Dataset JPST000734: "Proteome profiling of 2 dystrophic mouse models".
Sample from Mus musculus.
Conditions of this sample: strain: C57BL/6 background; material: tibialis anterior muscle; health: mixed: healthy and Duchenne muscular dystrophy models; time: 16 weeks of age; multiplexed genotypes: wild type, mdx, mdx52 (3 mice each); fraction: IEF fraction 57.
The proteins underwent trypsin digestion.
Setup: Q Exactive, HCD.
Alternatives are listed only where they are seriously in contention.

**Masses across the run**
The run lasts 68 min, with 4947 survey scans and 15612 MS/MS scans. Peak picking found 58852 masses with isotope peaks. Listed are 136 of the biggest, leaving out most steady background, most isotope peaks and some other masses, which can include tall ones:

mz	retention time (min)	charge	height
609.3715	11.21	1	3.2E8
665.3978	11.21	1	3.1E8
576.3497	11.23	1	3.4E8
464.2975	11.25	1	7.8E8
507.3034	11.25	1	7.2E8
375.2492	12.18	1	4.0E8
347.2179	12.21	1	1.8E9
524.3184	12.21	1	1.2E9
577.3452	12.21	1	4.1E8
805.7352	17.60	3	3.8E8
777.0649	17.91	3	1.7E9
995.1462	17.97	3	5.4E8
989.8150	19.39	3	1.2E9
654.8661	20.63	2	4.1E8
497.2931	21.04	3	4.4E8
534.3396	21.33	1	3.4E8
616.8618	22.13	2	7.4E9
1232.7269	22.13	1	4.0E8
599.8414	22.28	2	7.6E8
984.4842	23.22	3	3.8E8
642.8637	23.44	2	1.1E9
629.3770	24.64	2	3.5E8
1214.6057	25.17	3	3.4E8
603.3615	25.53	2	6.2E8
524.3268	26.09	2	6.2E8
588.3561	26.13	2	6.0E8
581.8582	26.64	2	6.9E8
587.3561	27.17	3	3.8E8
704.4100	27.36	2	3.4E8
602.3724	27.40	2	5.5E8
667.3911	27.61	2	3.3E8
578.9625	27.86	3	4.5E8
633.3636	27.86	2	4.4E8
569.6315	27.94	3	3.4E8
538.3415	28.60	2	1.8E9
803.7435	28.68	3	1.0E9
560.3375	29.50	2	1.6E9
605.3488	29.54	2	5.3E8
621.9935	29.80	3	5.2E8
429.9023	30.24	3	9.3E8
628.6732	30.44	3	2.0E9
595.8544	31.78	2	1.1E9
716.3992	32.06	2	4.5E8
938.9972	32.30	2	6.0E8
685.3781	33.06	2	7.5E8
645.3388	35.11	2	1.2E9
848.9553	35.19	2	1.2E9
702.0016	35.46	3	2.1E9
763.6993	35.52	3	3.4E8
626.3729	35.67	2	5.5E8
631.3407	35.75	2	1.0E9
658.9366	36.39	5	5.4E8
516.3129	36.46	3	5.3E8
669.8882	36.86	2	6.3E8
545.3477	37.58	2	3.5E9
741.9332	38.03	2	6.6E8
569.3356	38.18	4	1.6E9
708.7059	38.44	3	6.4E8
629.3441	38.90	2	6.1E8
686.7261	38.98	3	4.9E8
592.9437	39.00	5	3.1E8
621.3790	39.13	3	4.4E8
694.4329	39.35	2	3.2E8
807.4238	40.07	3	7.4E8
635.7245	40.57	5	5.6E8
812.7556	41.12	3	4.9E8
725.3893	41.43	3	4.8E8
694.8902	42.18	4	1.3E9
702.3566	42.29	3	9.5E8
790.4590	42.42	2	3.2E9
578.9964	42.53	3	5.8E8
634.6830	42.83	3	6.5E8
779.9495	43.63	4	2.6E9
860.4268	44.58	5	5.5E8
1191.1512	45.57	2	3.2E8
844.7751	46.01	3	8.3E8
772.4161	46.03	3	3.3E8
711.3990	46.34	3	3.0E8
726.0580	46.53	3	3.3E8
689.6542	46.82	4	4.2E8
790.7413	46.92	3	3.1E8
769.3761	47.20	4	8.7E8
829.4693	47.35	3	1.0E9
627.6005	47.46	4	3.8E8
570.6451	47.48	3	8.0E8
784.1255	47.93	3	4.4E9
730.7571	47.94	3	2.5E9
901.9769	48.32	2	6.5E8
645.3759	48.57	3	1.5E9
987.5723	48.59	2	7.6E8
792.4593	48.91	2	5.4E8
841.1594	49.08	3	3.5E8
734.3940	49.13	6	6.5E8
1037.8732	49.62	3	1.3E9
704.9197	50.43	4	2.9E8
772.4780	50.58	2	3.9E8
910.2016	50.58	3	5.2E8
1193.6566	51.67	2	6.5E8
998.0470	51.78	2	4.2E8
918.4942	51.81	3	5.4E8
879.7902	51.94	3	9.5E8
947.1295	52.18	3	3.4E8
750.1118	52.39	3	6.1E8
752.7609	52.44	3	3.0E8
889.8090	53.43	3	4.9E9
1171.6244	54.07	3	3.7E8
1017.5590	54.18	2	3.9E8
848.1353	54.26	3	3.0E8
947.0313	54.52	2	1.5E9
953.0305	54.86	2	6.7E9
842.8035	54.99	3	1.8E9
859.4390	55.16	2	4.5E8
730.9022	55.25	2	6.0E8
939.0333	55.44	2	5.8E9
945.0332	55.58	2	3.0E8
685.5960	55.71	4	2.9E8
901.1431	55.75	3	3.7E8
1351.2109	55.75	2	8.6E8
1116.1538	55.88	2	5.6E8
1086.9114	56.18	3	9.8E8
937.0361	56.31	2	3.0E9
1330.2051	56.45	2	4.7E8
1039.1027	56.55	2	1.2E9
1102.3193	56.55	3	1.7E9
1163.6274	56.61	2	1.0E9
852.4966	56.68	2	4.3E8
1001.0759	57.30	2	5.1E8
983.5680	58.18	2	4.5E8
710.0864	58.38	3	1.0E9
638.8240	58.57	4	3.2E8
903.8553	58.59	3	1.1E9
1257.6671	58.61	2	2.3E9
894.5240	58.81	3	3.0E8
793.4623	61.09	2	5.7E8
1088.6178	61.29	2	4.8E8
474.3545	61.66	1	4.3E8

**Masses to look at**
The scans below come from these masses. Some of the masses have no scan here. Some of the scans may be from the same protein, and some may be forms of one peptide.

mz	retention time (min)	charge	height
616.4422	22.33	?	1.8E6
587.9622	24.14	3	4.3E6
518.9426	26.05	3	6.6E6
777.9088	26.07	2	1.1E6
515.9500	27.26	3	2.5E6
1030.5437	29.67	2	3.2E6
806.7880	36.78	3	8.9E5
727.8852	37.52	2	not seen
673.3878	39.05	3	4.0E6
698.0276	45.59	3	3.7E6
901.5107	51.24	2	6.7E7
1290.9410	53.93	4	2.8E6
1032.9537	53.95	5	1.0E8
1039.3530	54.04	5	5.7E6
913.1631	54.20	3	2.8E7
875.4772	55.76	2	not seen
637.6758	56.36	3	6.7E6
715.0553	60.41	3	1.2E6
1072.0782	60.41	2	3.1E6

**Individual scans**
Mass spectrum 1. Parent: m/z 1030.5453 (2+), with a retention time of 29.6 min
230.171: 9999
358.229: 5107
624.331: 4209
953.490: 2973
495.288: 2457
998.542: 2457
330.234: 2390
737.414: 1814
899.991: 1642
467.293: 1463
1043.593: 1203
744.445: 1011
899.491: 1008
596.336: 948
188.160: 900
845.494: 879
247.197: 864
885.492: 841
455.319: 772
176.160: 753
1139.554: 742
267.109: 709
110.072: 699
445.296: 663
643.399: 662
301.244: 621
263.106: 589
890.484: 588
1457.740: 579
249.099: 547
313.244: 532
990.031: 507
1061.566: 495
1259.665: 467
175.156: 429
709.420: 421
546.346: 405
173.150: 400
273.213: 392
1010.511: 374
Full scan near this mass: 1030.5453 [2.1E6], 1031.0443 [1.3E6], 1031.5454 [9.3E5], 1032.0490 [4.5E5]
Marked peaks: 263.106 y2 +PM[Oxidation]; 358.229 b1 +[TMT6plex]-Q; 495.288 b2 +H; 624.331 b3 +E; 737.414 b4 +I; 953.490 b6 +TD; 1010.511 b7 +G; 1139.554 b8 +E; 899.491 b12^2; 643.399 y4-CH4SO; 744.445 y5-CH4SO; 1043.593 y8-CH4SO; 1259.665 y10-CH4SO; 890.484 b12-H2O^2; 330.234 a1; 467.293 a2; 596.336 a3; 709.420 a4; 998.542 prec-CH4SO^2; 249.099 internal HE-H2O; 267.109 internal HE; 445.296 internal SK[TMT6plex]; 455.319 internal K[TMT6plex]P; 546.346 internal TSK[TMT6plex]; 110.072 H immonium; 230.171 cleaved tag; 899.991 b12^2 M+1
Peptide call: [TMT6plex]-QHEITDGEITSK[TMT6plex]PM[Oxidation]
Conf.: 65%
Competing matches: [TMT6plex]-QHEITDGEITSK[TMT6plex]P[Oxidation]M, 30%
The fragments leave the site open.
Protein: Sarcalumenin (Srl, Q7TQ48)

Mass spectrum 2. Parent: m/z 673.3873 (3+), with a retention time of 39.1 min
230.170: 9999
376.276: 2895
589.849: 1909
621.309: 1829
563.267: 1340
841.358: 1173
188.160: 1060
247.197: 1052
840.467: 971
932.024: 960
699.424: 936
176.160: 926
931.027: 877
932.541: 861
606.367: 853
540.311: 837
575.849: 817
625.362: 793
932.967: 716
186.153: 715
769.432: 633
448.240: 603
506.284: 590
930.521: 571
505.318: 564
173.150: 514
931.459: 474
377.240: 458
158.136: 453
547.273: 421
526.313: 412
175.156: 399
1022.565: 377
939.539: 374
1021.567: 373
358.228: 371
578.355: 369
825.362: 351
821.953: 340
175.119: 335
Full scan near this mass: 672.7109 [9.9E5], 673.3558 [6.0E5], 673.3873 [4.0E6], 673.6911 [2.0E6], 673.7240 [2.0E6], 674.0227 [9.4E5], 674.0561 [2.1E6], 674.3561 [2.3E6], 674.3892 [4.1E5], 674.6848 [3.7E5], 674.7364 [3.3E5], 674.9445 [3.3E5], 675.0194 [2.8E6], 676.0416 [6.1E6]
Marked peaks: 376.276 y1 +K[TMT6plex]; 505.318 y2 +E; 606.367 y3 +T; 769.432 y4 +Y; 840.467 y5 +A; 939.539 y6 +V; 699.424 y8^2 +K[TMT6plex]T; 377.240 b1 +[TMT6plex]-F; 506.284 b2 +E; 621.309 b3 +D; 540.311 b5^2 +K[TMT6plex]T; 589.849 b6^2 +V; 625.362 b7^2 +A; 1022.565 y7-H2O; 230.170 cleaved tag
Peptide call: [TMT6plex]-FEDK[TMT6plex]TVAYTEK[TMT6plex]
Conf.: 99%
Protein: Protein disulfide-isomerase A3 (Pdia3, P27773)

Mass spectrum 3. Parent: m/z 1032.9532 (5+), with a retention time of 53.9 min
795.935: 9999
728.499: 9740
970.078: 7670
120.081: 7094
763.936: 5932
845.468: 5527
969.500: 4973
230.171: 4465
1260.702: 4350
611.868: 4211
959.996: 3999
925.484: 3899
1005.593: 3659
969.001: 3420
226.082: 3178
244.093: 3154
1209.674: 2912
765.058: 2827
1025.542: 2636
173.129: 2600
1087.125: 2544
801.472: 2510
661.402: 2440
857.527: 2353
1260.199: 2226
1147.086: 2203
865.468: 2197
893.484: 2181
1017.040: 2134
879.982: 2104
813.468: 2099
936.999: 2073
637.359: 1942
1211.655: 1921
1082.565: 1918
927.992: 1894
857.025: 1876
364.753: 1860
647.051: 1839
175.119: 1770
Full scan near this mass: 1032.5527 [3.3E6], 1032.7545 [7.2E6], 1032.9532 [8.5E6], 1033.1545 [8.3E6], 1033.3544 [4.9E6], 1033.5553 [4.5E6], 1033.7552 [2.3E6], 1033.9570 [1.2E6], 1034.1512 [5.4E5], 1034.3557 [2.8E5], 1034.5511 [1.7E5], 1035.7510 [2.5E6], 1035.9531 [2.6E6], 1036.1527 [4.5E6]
Marked peaks: 175.119 y1 +R; 728.499 y4 +K[TMT6plex]PV; 364.753 y4^2; 857.025 y11^2; 970.078 y13^2 +PE; 647.051 y13^3; 1005.593 y14^2 +A; 1087.125 y15^2 +Y; 1209.674 y18^2 +GST; 1260.199 y19^2 +T; 120.081 F immonium; 230.171 cleaved tag; 857.527 y11^2 M+1; 1260.702 y19^2 M+1
Peptide call: [TMT6plex]-MFIIDK[TMT6plex]VDGDVC[Carbamidomethyl]SLNEFSITGSTYAPEGEVLK[TMT6plex]NDK[TMT6plex]PVR
Conf.: 60%
Protein: Sarcoplasmic/endoplasmic reticulum calcium ATPase 1 (Atp2a1, Q8R429), if the peptide is right

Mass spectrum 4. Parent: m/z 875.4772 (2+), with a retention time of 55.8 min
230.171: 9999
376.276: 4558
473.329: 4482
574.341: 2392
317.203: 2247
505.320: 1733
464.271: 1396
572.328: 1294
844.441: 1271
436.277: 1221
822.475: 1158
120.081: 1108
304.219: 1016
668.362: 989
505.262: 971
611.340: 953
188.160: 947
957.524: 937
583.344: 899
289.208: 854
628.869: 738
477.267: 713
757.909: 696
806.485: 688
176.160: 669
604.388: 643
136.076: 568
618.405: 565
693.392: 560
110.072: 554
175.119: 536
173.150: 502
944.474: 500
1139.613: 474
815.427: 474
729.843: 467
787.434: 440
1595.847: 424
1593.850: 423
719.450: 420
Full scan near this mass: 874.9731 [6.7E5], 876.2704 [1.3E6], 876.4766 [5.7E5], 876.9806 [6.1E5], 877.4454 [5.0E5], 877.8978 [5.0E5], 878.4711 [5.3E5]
Marked peaks: 376.276 y1 +K[TMT6plex]; 505.320 y2 +E; 618.405 y3 +L; 719.450 y4 +T; 806.485 y5 +S; 1139.613 y8 +GFE; 317.203 b1 +[TMT6plex]-S; 464.271 b2 +F; 611.340 b3 +F; 668.362 b4 +G; 815.427 b5 +F; 944.474 b6 +E; 289.208 a1; 436.277 a2; 583.344 a3; 787.434 a5; 120.081 F immonium; 230.171 cleaved tag
Peptide call: [TMT6plex]-SFFGFESTLEK[TMT6plex]
Conf.: 99%
Protein: SEC14-like 5 (S. cerevisiae) (Sec14l5, B2RXM5)

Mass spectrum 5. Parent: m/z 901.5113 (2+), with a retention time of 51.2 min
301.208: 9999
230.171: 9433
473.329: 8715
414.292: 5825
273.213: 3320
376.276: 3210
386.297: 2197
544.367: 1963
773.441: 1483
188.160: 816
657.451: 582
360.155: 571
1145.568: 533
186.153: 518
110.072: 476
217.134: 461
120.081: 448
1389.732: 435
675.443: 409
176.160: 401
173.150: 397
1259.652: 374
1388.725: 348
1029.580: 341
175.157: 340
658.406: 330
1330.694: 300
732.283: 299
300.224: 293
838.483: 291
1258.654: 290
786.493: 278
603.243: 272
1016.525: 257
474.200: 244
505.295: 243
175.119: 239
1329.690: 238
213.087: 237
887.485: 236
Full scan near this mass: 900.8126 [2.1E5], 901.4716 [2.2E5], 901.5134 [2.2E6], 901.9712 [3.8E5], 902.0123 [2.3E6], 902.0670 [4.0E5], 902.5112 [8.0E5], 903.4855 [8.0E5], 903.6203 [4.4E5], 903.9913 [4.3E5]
Marked peaks: 376.276 y1 +K[TMT6plex]; 473.329 y2 +P; 544.367 y3 +A; 657.451 y4 +I; 786.493 y5 +E; 1029.580 y7 +NE; 773.441 b4; 887.485 b5 +N; 1016.525 b6 +E; 1145.568 b7 +E; 1258.654 b8 +I; 1329.690 b9 +A; 120.081 F immonium; 230.171 cleaved tag; 1259.652 b8 M+1; 1330.694 b9 M+1
Peptide call: [TMT6plex]-LPFWNEEIAPK[TMT6plex]
Conf.: 90%
Protein: Phosphoglycerate mutase 2 (Pgam2, O70250)

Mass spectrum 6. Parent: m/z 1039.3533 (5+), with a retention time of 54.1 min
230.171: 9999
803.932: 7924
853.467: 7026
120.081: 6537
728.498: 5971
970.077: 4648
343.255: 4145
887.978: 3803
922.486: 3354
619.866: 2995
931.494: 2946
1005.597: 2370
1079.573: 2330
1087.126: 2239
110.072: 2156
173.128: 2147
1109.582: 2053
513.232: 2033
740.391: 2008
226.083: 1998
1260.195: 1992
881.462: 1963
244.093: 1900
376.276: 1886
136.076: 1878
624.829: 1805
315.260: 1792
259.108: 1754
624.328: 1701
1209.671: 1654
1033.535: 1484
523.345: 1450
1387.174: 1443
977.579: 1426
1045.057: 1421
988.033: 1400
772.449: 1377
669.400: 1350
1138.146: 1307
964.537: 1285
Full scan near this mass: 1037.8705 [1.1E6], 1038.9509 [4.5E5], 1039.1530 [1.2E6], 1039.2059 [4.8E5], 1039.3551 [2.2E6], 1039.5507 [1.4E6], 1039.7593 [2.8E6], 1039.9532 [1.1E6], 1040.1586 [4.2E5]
Marked peaks: 728.498 y4; 970.077 y13^2; 1005.597 y14^2 +A; 1087.126 y15^2 +Y; 1209.671 y18^2 +GST; 1260.195 y19^2 +T; 881.462 b5; 619.866 b6^2 +K[TMT6plex]; 669.400 b7^2 +V; 803.932 b10-H2O^2; 853.467 b11-H2O^2; 1033.535 b14-H2O^2; 226.083 internal NE-H2O; 244.093 internal NE; 120.081 F immonium; 136.076 Y immonium; 230.171 cleaved tag
Peptide call: [TMT6plex]-M[Dioxidation]FIIDK[TMT6plex]VDGDVC[Carbamidomethyl]SLNEFSITGSTYAPEGEVLK[TMT6plex]NDK[TMT6plex]PVR
Conf.: 40%
Protein: Sarcoplasmic/endoplasmic reticulum calcium ATPase 1 (Atp2a1, Q8R429), if the peptide is right

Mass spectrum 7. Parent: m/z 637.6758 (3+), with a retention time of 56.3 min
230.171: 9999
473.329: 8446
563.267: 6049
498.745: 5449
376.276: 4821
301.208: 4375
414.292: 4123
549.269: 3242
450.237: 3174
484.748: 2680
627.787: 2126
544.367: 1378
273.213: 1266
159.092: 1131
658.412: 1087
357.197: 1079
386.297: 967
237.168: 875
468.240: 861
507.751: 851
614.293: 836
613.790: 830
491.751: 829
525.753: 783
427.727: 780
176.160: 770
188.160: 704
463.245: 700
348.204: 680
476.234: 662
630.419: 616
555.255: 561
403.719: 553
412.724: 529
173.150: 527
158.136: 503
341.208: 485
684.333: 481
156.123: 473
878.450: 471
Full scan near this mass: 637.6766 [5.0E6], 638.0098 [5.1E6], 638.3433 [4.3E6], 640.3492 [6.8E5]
Marked peaks: none
Peptide call: unknown

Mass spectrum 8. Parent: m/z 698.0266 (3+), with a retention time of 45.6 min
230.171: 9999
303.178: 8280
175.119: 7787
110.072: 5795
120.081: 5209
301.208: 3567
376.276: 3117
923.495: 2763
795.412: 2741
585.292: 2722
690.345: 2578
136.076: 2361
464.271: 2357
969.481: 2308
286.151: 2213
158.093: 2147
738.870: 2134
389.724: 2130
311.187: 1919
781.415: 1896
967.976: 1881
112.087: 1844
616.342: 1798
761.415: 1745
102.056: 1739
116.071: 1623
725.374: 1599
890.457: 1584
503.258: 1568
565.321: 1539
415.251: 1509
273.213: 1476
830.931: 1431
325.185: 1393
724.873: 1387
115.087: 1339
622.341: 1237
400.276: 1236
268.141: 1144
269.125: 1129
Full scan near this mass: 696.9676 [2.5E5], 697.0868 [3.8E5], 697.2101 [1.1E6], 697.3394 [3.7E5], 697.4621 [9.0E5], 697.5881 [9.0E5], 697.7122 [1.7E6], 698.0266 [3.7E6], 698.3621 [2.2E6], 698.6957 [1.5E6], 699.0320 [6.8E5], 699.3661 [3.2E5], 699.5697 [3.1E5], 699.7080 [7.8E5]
Marked peaks: 175.119 y1 +R; 303.178 y2 +Q; 503.258 y4 +AE; 616.342 y5 +L; 923.495 y8 +D[Dehydrated]LP; 301.208 b1 +[TMT6plex]-A; 464.271 b2 +Y; 565.321 b3 +T; 622.341 b4 +G; 389.724 b5^2 +R; 585.292 b8^2 +EFD; 690.345 b10^2 +D[Dehydrated]L; 738.870 b11^2 +P; 795.412 b12^2 +L; 830.931 b13^2 +A; 158.093 y1-NH3; 286.151 y2-NH3; 761.415 b5-NH3; 890.457 b6-NH3; 273.213 a1; 102.056 E immonium; 112.087 R-NH3 immonium; 120.081 F immonium; 136.076 Y immonium; 230.171 cleaved tag
Peptide call: [TMT6plex]-AYTGREFDD[Dehydrated]LPLAEQR
Conf.: 85%
Protein: Sarcoplasmic/endoplasmic reticulum calcium ATPase 1 (Atp2a1, Q8R429)

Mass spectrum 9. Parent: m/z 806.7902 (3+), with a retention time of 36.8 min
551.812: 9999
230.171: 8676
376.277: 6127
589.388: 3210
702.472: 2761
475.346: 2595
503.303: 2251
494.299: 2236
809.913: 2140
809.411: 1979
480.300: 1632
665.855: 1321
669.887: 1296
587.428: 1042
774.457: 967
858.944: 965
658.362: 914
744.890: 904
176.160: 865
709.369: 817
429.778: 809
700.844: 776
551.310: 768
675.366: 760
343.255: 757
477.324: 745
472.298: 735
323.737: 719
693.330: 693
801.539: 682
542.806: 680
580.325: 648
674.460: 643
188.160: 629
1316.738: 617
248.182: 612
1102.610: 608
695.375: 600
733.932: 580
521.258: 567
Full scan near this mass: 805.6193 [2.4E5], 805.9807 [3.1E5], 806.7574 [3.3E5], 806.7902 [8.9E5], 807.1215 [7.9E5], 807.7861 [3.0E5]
Marked peaks: 376.277 y1 +K[TMT6plex]; 475.346 y2 +V; 589.388 y3 +N; 702.472 y4 +L; 801.539 y5 +V; 1316.738 y11; 587.428 b1 +[TMT6plex]-K[TMT6plex]; 674.460 b2 +S; 429.778 b4^2 +PS; 494.299 b5^2 +E; 1102.610 b6 +N[Deamidated]; 551.812 b6^2; 580.325 b7^2 +G; 665.855 b9^2 +GN; 709.369 b10^2 +S; 744.890 b11^2 +A; 809.411 b12^2 +E; 858.944 b13^2 +V; 542.806 b6-H2O^2; 230.171 cleaved tag; 809.913 b12^2 M+1
Peptide call: [TMT6plex]-K[TMT6plex]SPSEN[Deamidated]GGNSAEVLNVK[TMT6plex]
Conf.: 99%
Protein: Myosin light chain kinase, smooth muscle (Mylk, Q6PDN3)

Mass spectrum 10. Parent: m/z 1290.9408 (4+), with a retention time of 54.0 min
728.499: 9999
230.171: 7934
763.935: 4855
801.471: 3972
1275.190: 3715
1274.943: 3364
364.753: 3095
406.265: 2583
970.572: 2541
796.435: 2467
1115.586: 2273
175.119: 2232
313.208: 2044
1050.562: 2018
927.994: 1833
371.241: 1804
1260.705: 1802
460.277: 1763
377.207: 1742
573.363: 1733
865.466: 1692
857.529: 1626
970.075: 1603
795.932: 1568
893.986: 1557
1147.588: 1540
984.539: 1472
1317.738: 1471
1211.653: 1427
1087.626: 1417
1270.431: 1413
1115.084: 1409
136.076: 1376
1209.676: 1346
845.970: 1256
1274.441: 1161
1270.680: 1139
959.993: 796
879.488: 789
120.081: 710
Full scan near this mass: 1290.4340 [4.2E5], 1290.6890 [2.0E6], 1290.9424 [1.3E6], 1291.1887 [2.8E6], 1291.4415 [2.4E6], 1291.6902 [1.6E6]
Marked peaks: 175.119 y1 +R; 371.241 y3 +PV; 728.499 y4 +K[TMT6plex]; 364.753 y4^2; 970.075 y13^2; 1209.676 y18^2; 120.081 F immonium; 136.076 Y immonium; 230.171 cleaved tag; 970.572 y13^2 M+1
Peptide call: [TMT6plex]-MFIIDK[TMT6plex]VDGDVC[Carbamidomethyl]SLNEFSITGSTYAPEGEVLK[TMT6plex]NDK[TMT6plex]PVR
Conf.: 60%
Protein: Sarcoplasmic/endoplasmic reticulum calcium ATPase 1 (Atp2a1, Q8R429), if the peptide is right

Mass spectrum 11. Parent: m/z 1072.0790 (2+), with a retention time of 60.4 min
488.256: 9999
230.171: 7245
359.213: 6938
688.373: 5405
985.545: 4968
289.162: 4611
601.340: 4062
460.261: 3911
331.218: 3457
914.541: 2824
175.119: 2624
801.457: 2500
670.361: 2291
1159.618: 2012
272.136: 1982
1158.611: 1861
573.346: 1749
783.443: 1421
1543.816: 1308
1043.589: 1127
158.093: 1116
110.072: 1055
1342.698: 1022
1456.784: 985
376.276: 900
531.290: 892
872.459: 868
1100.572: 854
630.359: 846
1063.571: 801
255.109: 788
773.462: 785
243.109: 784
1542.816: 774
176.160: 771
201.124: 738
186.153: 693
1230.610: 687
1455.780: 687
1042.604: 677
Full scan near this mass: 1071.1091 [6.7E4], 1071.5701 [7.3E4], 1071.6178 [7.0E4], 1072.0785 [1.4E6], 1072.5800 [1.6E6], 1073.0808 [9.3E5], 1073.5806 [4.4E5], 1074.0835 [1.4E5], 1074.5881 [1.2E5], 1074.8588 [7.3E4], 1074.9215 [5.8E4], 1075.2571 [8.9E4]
Marked peaks: 175.119 y1 +R; 289.162 y2 +N; 531.290 y4 +IE; 630.359 y5 +V; 872.459 y7 +NQ; 985.545 y8 +L; 1100.572 y9 +D; 1342.698 y11 +LE; 1455.780 y12 +L; 1542.816 y13 +S; 359.213 b1 +[TMT6plex]-E; 488.256 b2 +E; 601.340 b3 +I; 688.373 b4 +S; 801.457 b5 +L; 914.541 b6 +L; 1043.589 b7 +E; 1158.611 b8 +D; 158.093 y1-NH3; 272.136 y2-NH3; 670.361 b4-H2O; 783.443 b5-H2O; 331.218 a1; 460.261 a2; 573.346 a3; 773.462 a5; 1063.571 prec-NH3^2; 201.124 internal IS; 243.109 internal NQ; 230.171 cleaved tag; 1159.618 b8 M+1; 1456.784 y12 M+1; 1543.816 y13 M+1
Peptide call: [TMT6plex]-EEISLLEDLNQVIENR
Conf.: 99%
Protein: Sarcalumenin (Srl, Q7TQ48)

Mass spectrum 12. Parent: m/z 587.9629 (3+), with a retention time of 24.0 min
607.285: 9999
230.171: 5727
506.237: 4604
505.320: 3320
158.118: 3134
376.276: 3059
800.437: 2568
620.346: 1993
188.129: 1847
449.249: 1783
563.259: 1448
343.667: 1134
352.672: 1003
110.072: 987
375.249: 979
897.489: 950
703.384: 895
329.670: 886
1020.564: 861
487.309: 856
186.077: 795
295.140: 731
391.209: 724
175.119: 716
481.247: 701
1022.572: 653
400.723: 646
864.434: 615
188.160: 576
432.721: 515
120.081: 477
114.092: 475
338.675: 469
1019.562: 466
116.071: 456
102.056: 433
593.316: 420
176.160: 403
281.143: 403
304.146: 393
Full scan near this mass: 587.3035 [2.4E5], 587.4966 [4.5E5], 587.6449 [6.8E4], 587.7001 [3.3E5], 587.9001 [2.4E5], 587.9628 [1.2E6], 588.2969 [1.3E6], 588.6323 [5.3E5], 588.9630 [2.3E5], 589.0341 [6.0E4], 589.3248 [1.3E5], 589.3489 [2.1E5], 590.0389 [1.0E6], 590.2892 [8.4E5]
Marked peaks: 376.276 y1 +K[TMT6plex]; 505.320 y2 +E; 620.346 y3 +D; 864.434 y5 +PM[Oxidation]; 432.721 y5^2; 481.247 y6^2 +P; 391.209 b3 +RSF; 506.237 b4 +D; 607.285 b5 +T; 304.146 b5^2; 352.672 b6^2 +P; 487.309 y2-H2O; 703.384 y4-CH4SO; 800.437 y5-CH4SO; 400.723 y5-CH4SO^2; 897.489 y6-CH4SO; 449.249 y6-CH4SO^2; 295.140 b5-H2O^2; 343.667 b6-H2O^2; 563.259 b10-NH3^2; 102.056 E immonium; 120.081 F immonium; 230.171 cleaved tag
Peptide call: RSFDTPPPPM[Oxidation]DEK[TMT6plex]
Conf.: 80%
Competing matches: RSFDTPPPP[Oxidation]MDEK[TMT6plex], 15%
The fragments leave the site open.
Protein: Phosphoglycerate mutase 2 (Pgam2, O70250)

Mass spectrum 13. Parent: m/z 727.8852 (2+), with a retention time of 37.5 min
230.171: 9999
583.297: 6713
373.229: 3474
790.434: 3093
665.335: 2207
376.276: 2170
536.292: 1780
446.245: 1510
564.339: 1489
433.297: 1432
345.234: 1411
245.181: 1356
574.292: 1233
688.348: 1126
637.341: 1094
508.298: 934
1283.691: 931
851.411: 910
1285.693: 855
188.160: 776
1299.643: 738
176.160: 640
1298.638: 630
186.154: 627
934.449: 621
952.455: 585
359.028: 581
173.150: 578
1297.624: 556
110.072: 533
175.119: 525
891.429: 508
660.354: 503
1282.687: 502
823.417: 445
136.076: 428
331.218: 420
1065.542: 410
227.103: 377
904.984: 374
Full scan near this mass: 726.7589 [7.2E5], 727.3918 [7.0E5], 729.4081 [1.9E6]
Marked peaks: 376.276 y1 +K[TMT6plex]; 433.297 y2 +G; 564.339 y3 +M; 790.434 y5 +PE; 373.229 b1 +[TMT6plex]-E[Methyl]; 536.292 b2 +Y; 665.335 b3 +E; 891.429 b5 +PE; 345.234 a1; 508.298 a2; 637.341 a3; 136.076 Y immonium; 230.171 cleaved tag
Peptide call: [TMT6plex]-E[Methyl]YEPEMGK[TMT6plex]
Conf.: 90%
Protein: Sarcoplasmic/endoplasmic reticulum calcium ATPase 1 (Atp2a1, Q8R429) (or a close relative)

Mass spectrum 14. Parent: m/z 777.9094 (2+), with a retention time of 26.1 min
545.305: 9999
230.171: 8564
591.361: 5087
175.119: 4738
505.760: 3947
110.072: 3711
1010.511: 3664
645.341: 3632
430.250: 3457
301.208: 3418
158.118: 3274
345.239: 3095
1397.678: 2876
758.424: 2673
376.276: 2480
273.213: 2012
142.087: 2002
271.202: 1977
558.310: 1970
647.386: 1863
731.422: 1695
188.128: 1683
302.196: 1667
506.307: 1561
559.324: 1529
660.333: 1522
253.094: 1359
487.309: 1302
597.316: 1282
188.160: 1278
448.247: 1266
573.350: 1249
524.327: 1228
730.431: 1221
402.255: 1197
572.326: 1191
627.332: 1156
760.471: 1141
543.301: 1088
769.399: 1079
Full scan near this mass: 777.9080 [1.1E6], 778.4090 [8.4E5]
Marked peaks: 175.119 y1 +R; 545.305 y4 +LQE; 660.333 y5 +D; 301.208 b1 +[TMT6plex]-A; 430.250 b2 +E; 558.310 b3 +Q; 645.341 b4 +S; 758.424 b5 +L; 448.247 b6^2 +H; 1010.511 b7 +D; 505.760 b7^2; 627.332 b4-H2O; 273.213 a1; 402.255 a2; 730.431 a5; 769.399 prec-NH3^2; 253.094 internal HD; 110.072 H immonium; 230.171 cleaved tag
Peptide call: [TMT6plex]-AEQSLHDLQER
Conf.: 99%
Protein: Stromal interaction molecule 1 (Stim1, P70302)

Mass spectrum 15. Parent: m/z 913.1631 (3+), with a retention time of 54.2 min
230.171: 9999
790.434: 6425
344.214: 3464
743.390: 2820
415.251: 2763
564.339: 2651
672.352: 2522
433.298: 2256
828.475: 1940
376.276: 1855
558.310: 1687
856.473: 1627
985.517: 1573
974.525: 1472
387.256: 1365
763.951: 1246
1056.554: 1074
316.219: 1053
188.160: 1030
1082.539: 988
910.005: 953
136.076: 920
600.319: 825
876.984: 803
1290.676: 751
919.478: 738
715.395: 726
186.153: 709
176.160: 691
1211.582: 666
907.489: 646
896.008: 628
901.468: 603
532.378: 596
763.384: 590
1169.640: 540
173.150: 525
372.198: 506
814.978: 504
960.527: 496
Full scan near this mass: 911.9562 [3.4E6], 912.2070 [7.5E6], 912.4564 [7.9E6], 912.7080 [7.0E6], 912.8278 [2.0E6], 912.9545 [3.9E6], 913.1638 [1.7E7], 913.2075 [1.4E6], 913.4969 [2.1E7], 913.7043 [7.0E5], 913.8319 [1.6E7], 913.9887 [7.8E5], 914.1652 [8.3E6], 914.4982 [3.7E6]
Compared with scan 13, this peptide measures about 1282.71 Da heavier. The peaks in common include scan 13's y1, y2, y3 and y5.
Marked peaks: 376.276 y1 +K[TMT6plex]; 433.298 y2 +G; 564.339 y3 +M; 790.434 y5 +PE; 919.478 y6 +E; 1082.539 y7 +Y; 1211.582 y8 +E; 876.984 y11^2 +ALK[TMT6plex]; 344.214 b1 +[TMT6plex]-N; 415.251 b2 +A; 558.310 b3 +E[Methyl]; 672.352 b4 +N; 743.390 b5 +A; 856.473 b6 +I; 985.517 b7 +E; 1056.554 b8 +A; 1169.640 b9 +L; 763.951 b10^2 +K[TMT6plex]; 828.475 b11^2 +E; 910.005 b12^2 +Y; 974.525 b13^2 +E; 901.468 y6-H2O; 316.219 a1; 387.256 a2; 715.395 a5; 907.489 prec-NH3^3; 136.076 Y immonium; 230.171 cleaved tag
Peptide call: [TMT6plex]-NAE[Methyl]NAIEALK[TMT6plex]EYEPEMGK[TMT6plex]
Conf.: 90%
Protein: Sarcoplasmic/endoplasmic reticulum calcium ATPase 1 (Atp2a1, Q8R429) (or a close relative)

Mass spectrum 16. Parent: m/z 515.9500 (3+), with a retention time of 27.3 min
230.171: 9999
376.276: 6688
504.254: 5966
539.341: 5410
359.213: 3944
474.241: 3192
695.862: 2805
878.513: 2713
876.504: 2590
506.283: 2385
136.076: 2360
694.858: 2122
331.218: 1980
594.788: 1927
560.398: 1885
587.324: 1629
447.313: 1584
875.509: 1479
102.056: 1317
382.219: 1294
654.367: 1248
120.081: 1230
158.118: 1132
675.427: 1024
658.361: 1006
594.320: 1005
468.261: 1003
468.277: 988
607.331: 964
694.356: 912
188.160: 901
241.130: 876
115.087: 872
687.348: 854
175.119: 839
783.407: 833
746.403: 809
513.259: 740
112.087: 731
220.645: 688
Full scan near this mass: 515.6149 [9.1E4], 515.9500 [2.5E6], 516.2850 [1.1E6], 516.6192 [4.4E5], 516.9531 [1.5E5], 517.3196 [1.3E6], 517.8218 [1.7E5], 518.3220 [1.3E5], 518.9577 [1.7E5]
Marked peaks: 376.276 y1 +K[TMT6plex]; 539.341 y2 +Y; 654.367 y3 +D; 783.407 y4 +E; 594.320 y7^2 +FTR; 359.213 b1 +[TMT6plex]-E; 506.283 b2 +F; 607.331 b3 +T; 382.219 b4^2 +R; 504.254 b6^2 +ED; 746.403 b4-NH3; 331.218 a1; 102.056 E immonium; 112.087 R-NH3 immonium; 120.081 F immonium; 136.076 Y immonium; 230.171 cleaved tag
Peptide call: [TMT6plex]-EFTREDYK[TMT6plex]
Conf.: 99%
Protein: UBX domain-containing protein 4 (Ubxn4, Q8VCH8)

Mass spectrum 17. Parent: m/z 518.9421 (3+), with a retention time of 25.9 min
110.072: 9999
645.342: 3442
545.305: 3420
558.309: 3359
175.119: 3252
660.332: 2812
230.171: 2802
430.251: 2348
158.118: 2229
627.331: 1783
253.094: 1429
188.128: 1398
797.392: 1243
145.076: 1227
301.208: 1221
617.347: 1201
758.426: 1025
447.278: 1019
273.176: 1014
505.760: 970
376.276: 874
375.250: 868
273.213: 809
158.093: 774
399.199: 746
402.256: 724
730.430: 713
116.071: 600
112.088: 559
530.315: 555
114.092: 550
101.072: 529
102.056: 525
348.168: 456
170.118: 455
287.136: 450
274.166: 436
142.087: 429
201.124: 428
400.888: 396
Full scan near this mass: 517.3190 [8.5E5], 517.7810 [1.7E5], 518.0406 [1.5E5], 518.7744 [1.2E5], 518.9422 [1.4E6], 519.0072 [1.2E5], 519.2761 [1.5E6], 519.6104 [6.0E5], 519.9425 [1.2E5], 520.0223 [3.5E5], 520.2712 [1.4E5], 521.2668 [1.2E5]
The same neutral mass as scan 14, at another charge and at about the same time. Recurring here: that scan's b2, b3, b4, b5, b7^2, y1, y4 and y5.
Marked peaks: 175.119 y1 +R; 545.305 y4 +LQE; 660.332 y5 +D; 797.392 y6 +H; 399.199 y6^2; 301.208 b1 +[TMT6plex]-A; 430.251 b2 +E; 558.309 b3 +Q; 645.342 b4 +S; 758.426 b5 +L; 505.760 b7^2 +HD; 158.093 y1-NH3; 287.136 y2-NH3; 627.331 b4-H2O; 273.213 a1; 402.256 a2; 530.315 a3; 617.347 a4; 730.430 a5; 201.124 internal SL; 253.094 internal HD; 101.072 Q immonium; 102.056 E immonium; 110.072 H immonium; 112.088 R-NH3 immonium; 230.171 cleaved tag
Peptide call: [TMT6plex]-AEQSLHDLQER
Conf.: 99%
Protein: Stromal interaction molecule 1 (Stim1, P70302)

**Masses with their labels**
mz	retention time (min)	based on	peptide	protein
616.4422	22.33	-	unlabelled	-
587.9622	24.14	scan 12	RSFDTPPPPM[Oxidation]DEK[TMT6plex] (site uncertain)	Pgam2
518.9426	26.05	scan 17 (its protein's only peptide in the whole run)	[TMT6plex]-AEQSLHDLQER	Stim1 (rests on one peptide)
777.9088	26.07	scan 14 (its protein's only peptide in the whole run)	[TMT6plex]-AEQSLHDLQER	Stim1 (rests on one peptide)
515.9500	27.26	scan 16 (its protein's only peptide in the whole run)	[TMT6plex]-EFTREDYK[TMT6plex]	Ubxn4 (rests on one peptide)
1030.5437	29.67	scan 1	[TMT6plex]-QHEITDGEITSK[TMT6plex]PM[Oxidation] (site uncertain)	Srl
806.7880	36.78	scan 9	[TMT6plex]-K[TMT6plex]SPSEN[Deamidated]GGNSAEVLNVK[TMT6plex]	Mylk
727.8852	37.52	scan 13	[TMT6plex]-E[Methyl]YEPEMGK[TMT6plex]	Atp2a1 (or a close relative)
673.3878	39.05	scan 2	[TMT6plex]-FEDK[TMT6plex]TVAYTEK[TMT6plex]	Pdia3
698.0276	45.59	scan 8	[TMT6plex]-AYTGREFDD[Dehydrated]LPLAEQR	Atp2a1
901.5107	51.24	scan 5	[TMT6plex]-LPFWNEEIAPK[TMT6plex]	Pgam2
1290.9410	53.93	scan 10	[TMT6plex]-MFIIDK[TMT6plex]VDGDVC[Carbamidomethyl]SLNEFSITGSTYAPEGEVLK[TMT6plex]NDK[TMT6plex]PVR (uncertain)	Atp2a1, if the peptide is right
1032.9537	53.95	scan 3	[TMT6plex]-MFIIDK[TMT6plex]VDGDVC[Carbamidomethyl]SLNEFSITGSTYAPEGEVLK[TMT6plex]NDK[TMT6plex]PVR (uncertain)	Atp2a1, if the peptide is right
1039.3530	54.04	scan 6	[TMT6plex]-M[Dioxidation]FIIDK[TMT6plex]VDGDVC[Carbamidomethyl]SLNEFSITGSTYAPEGEVLK[TMT6plex]NDK[TMT6plex]PVR (only a guess)	Atp2a1, if the peptide is right
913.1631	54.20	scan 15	[TMT6plex]-NAE[Methyl]NAIEALK[TMT6plex]EYEPEMGK[TMT6plex]	Atp2a1 (or a close relative)
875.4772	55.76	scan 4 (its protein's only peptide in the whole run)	[TMT6plex]-SFFGFESTLEK[TMT6plex]	Sec14l5 (rests on one peptide)
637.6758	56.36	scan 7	unlabelled	-
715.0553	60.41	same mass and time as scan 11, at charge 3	[TMT6plex]-EEISLLEDLNQVIENR	Srl
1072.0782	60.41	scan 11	[TMT6plex]-EEISLLEDLNQVIENR	Srl

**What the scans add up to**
- Scans 1 and 11: 2 peptides of Sarcalumenin (Srl, Q7TQ48). These scans cover residues 81-94 and 309-324 of its 472 residues.
- Scans 5 and 12: 2 peptides of Phosphoglycerate mutase 2 (Pgam2, O70250). These scans cover residues 117-129 and 164-174 of its 253 residues.
- Scans 8, 13 and 15: 3 peptides of Sarcoplasmic/endoplasmic reticulum calcium ATPase 1 (Atp2a1, Q8R429). These scans cover residues 111-128 and 652-667 of its 994 residues. 2 of the peptides could also come from a close relative. Scans 3, 6 and 10 may belong here too.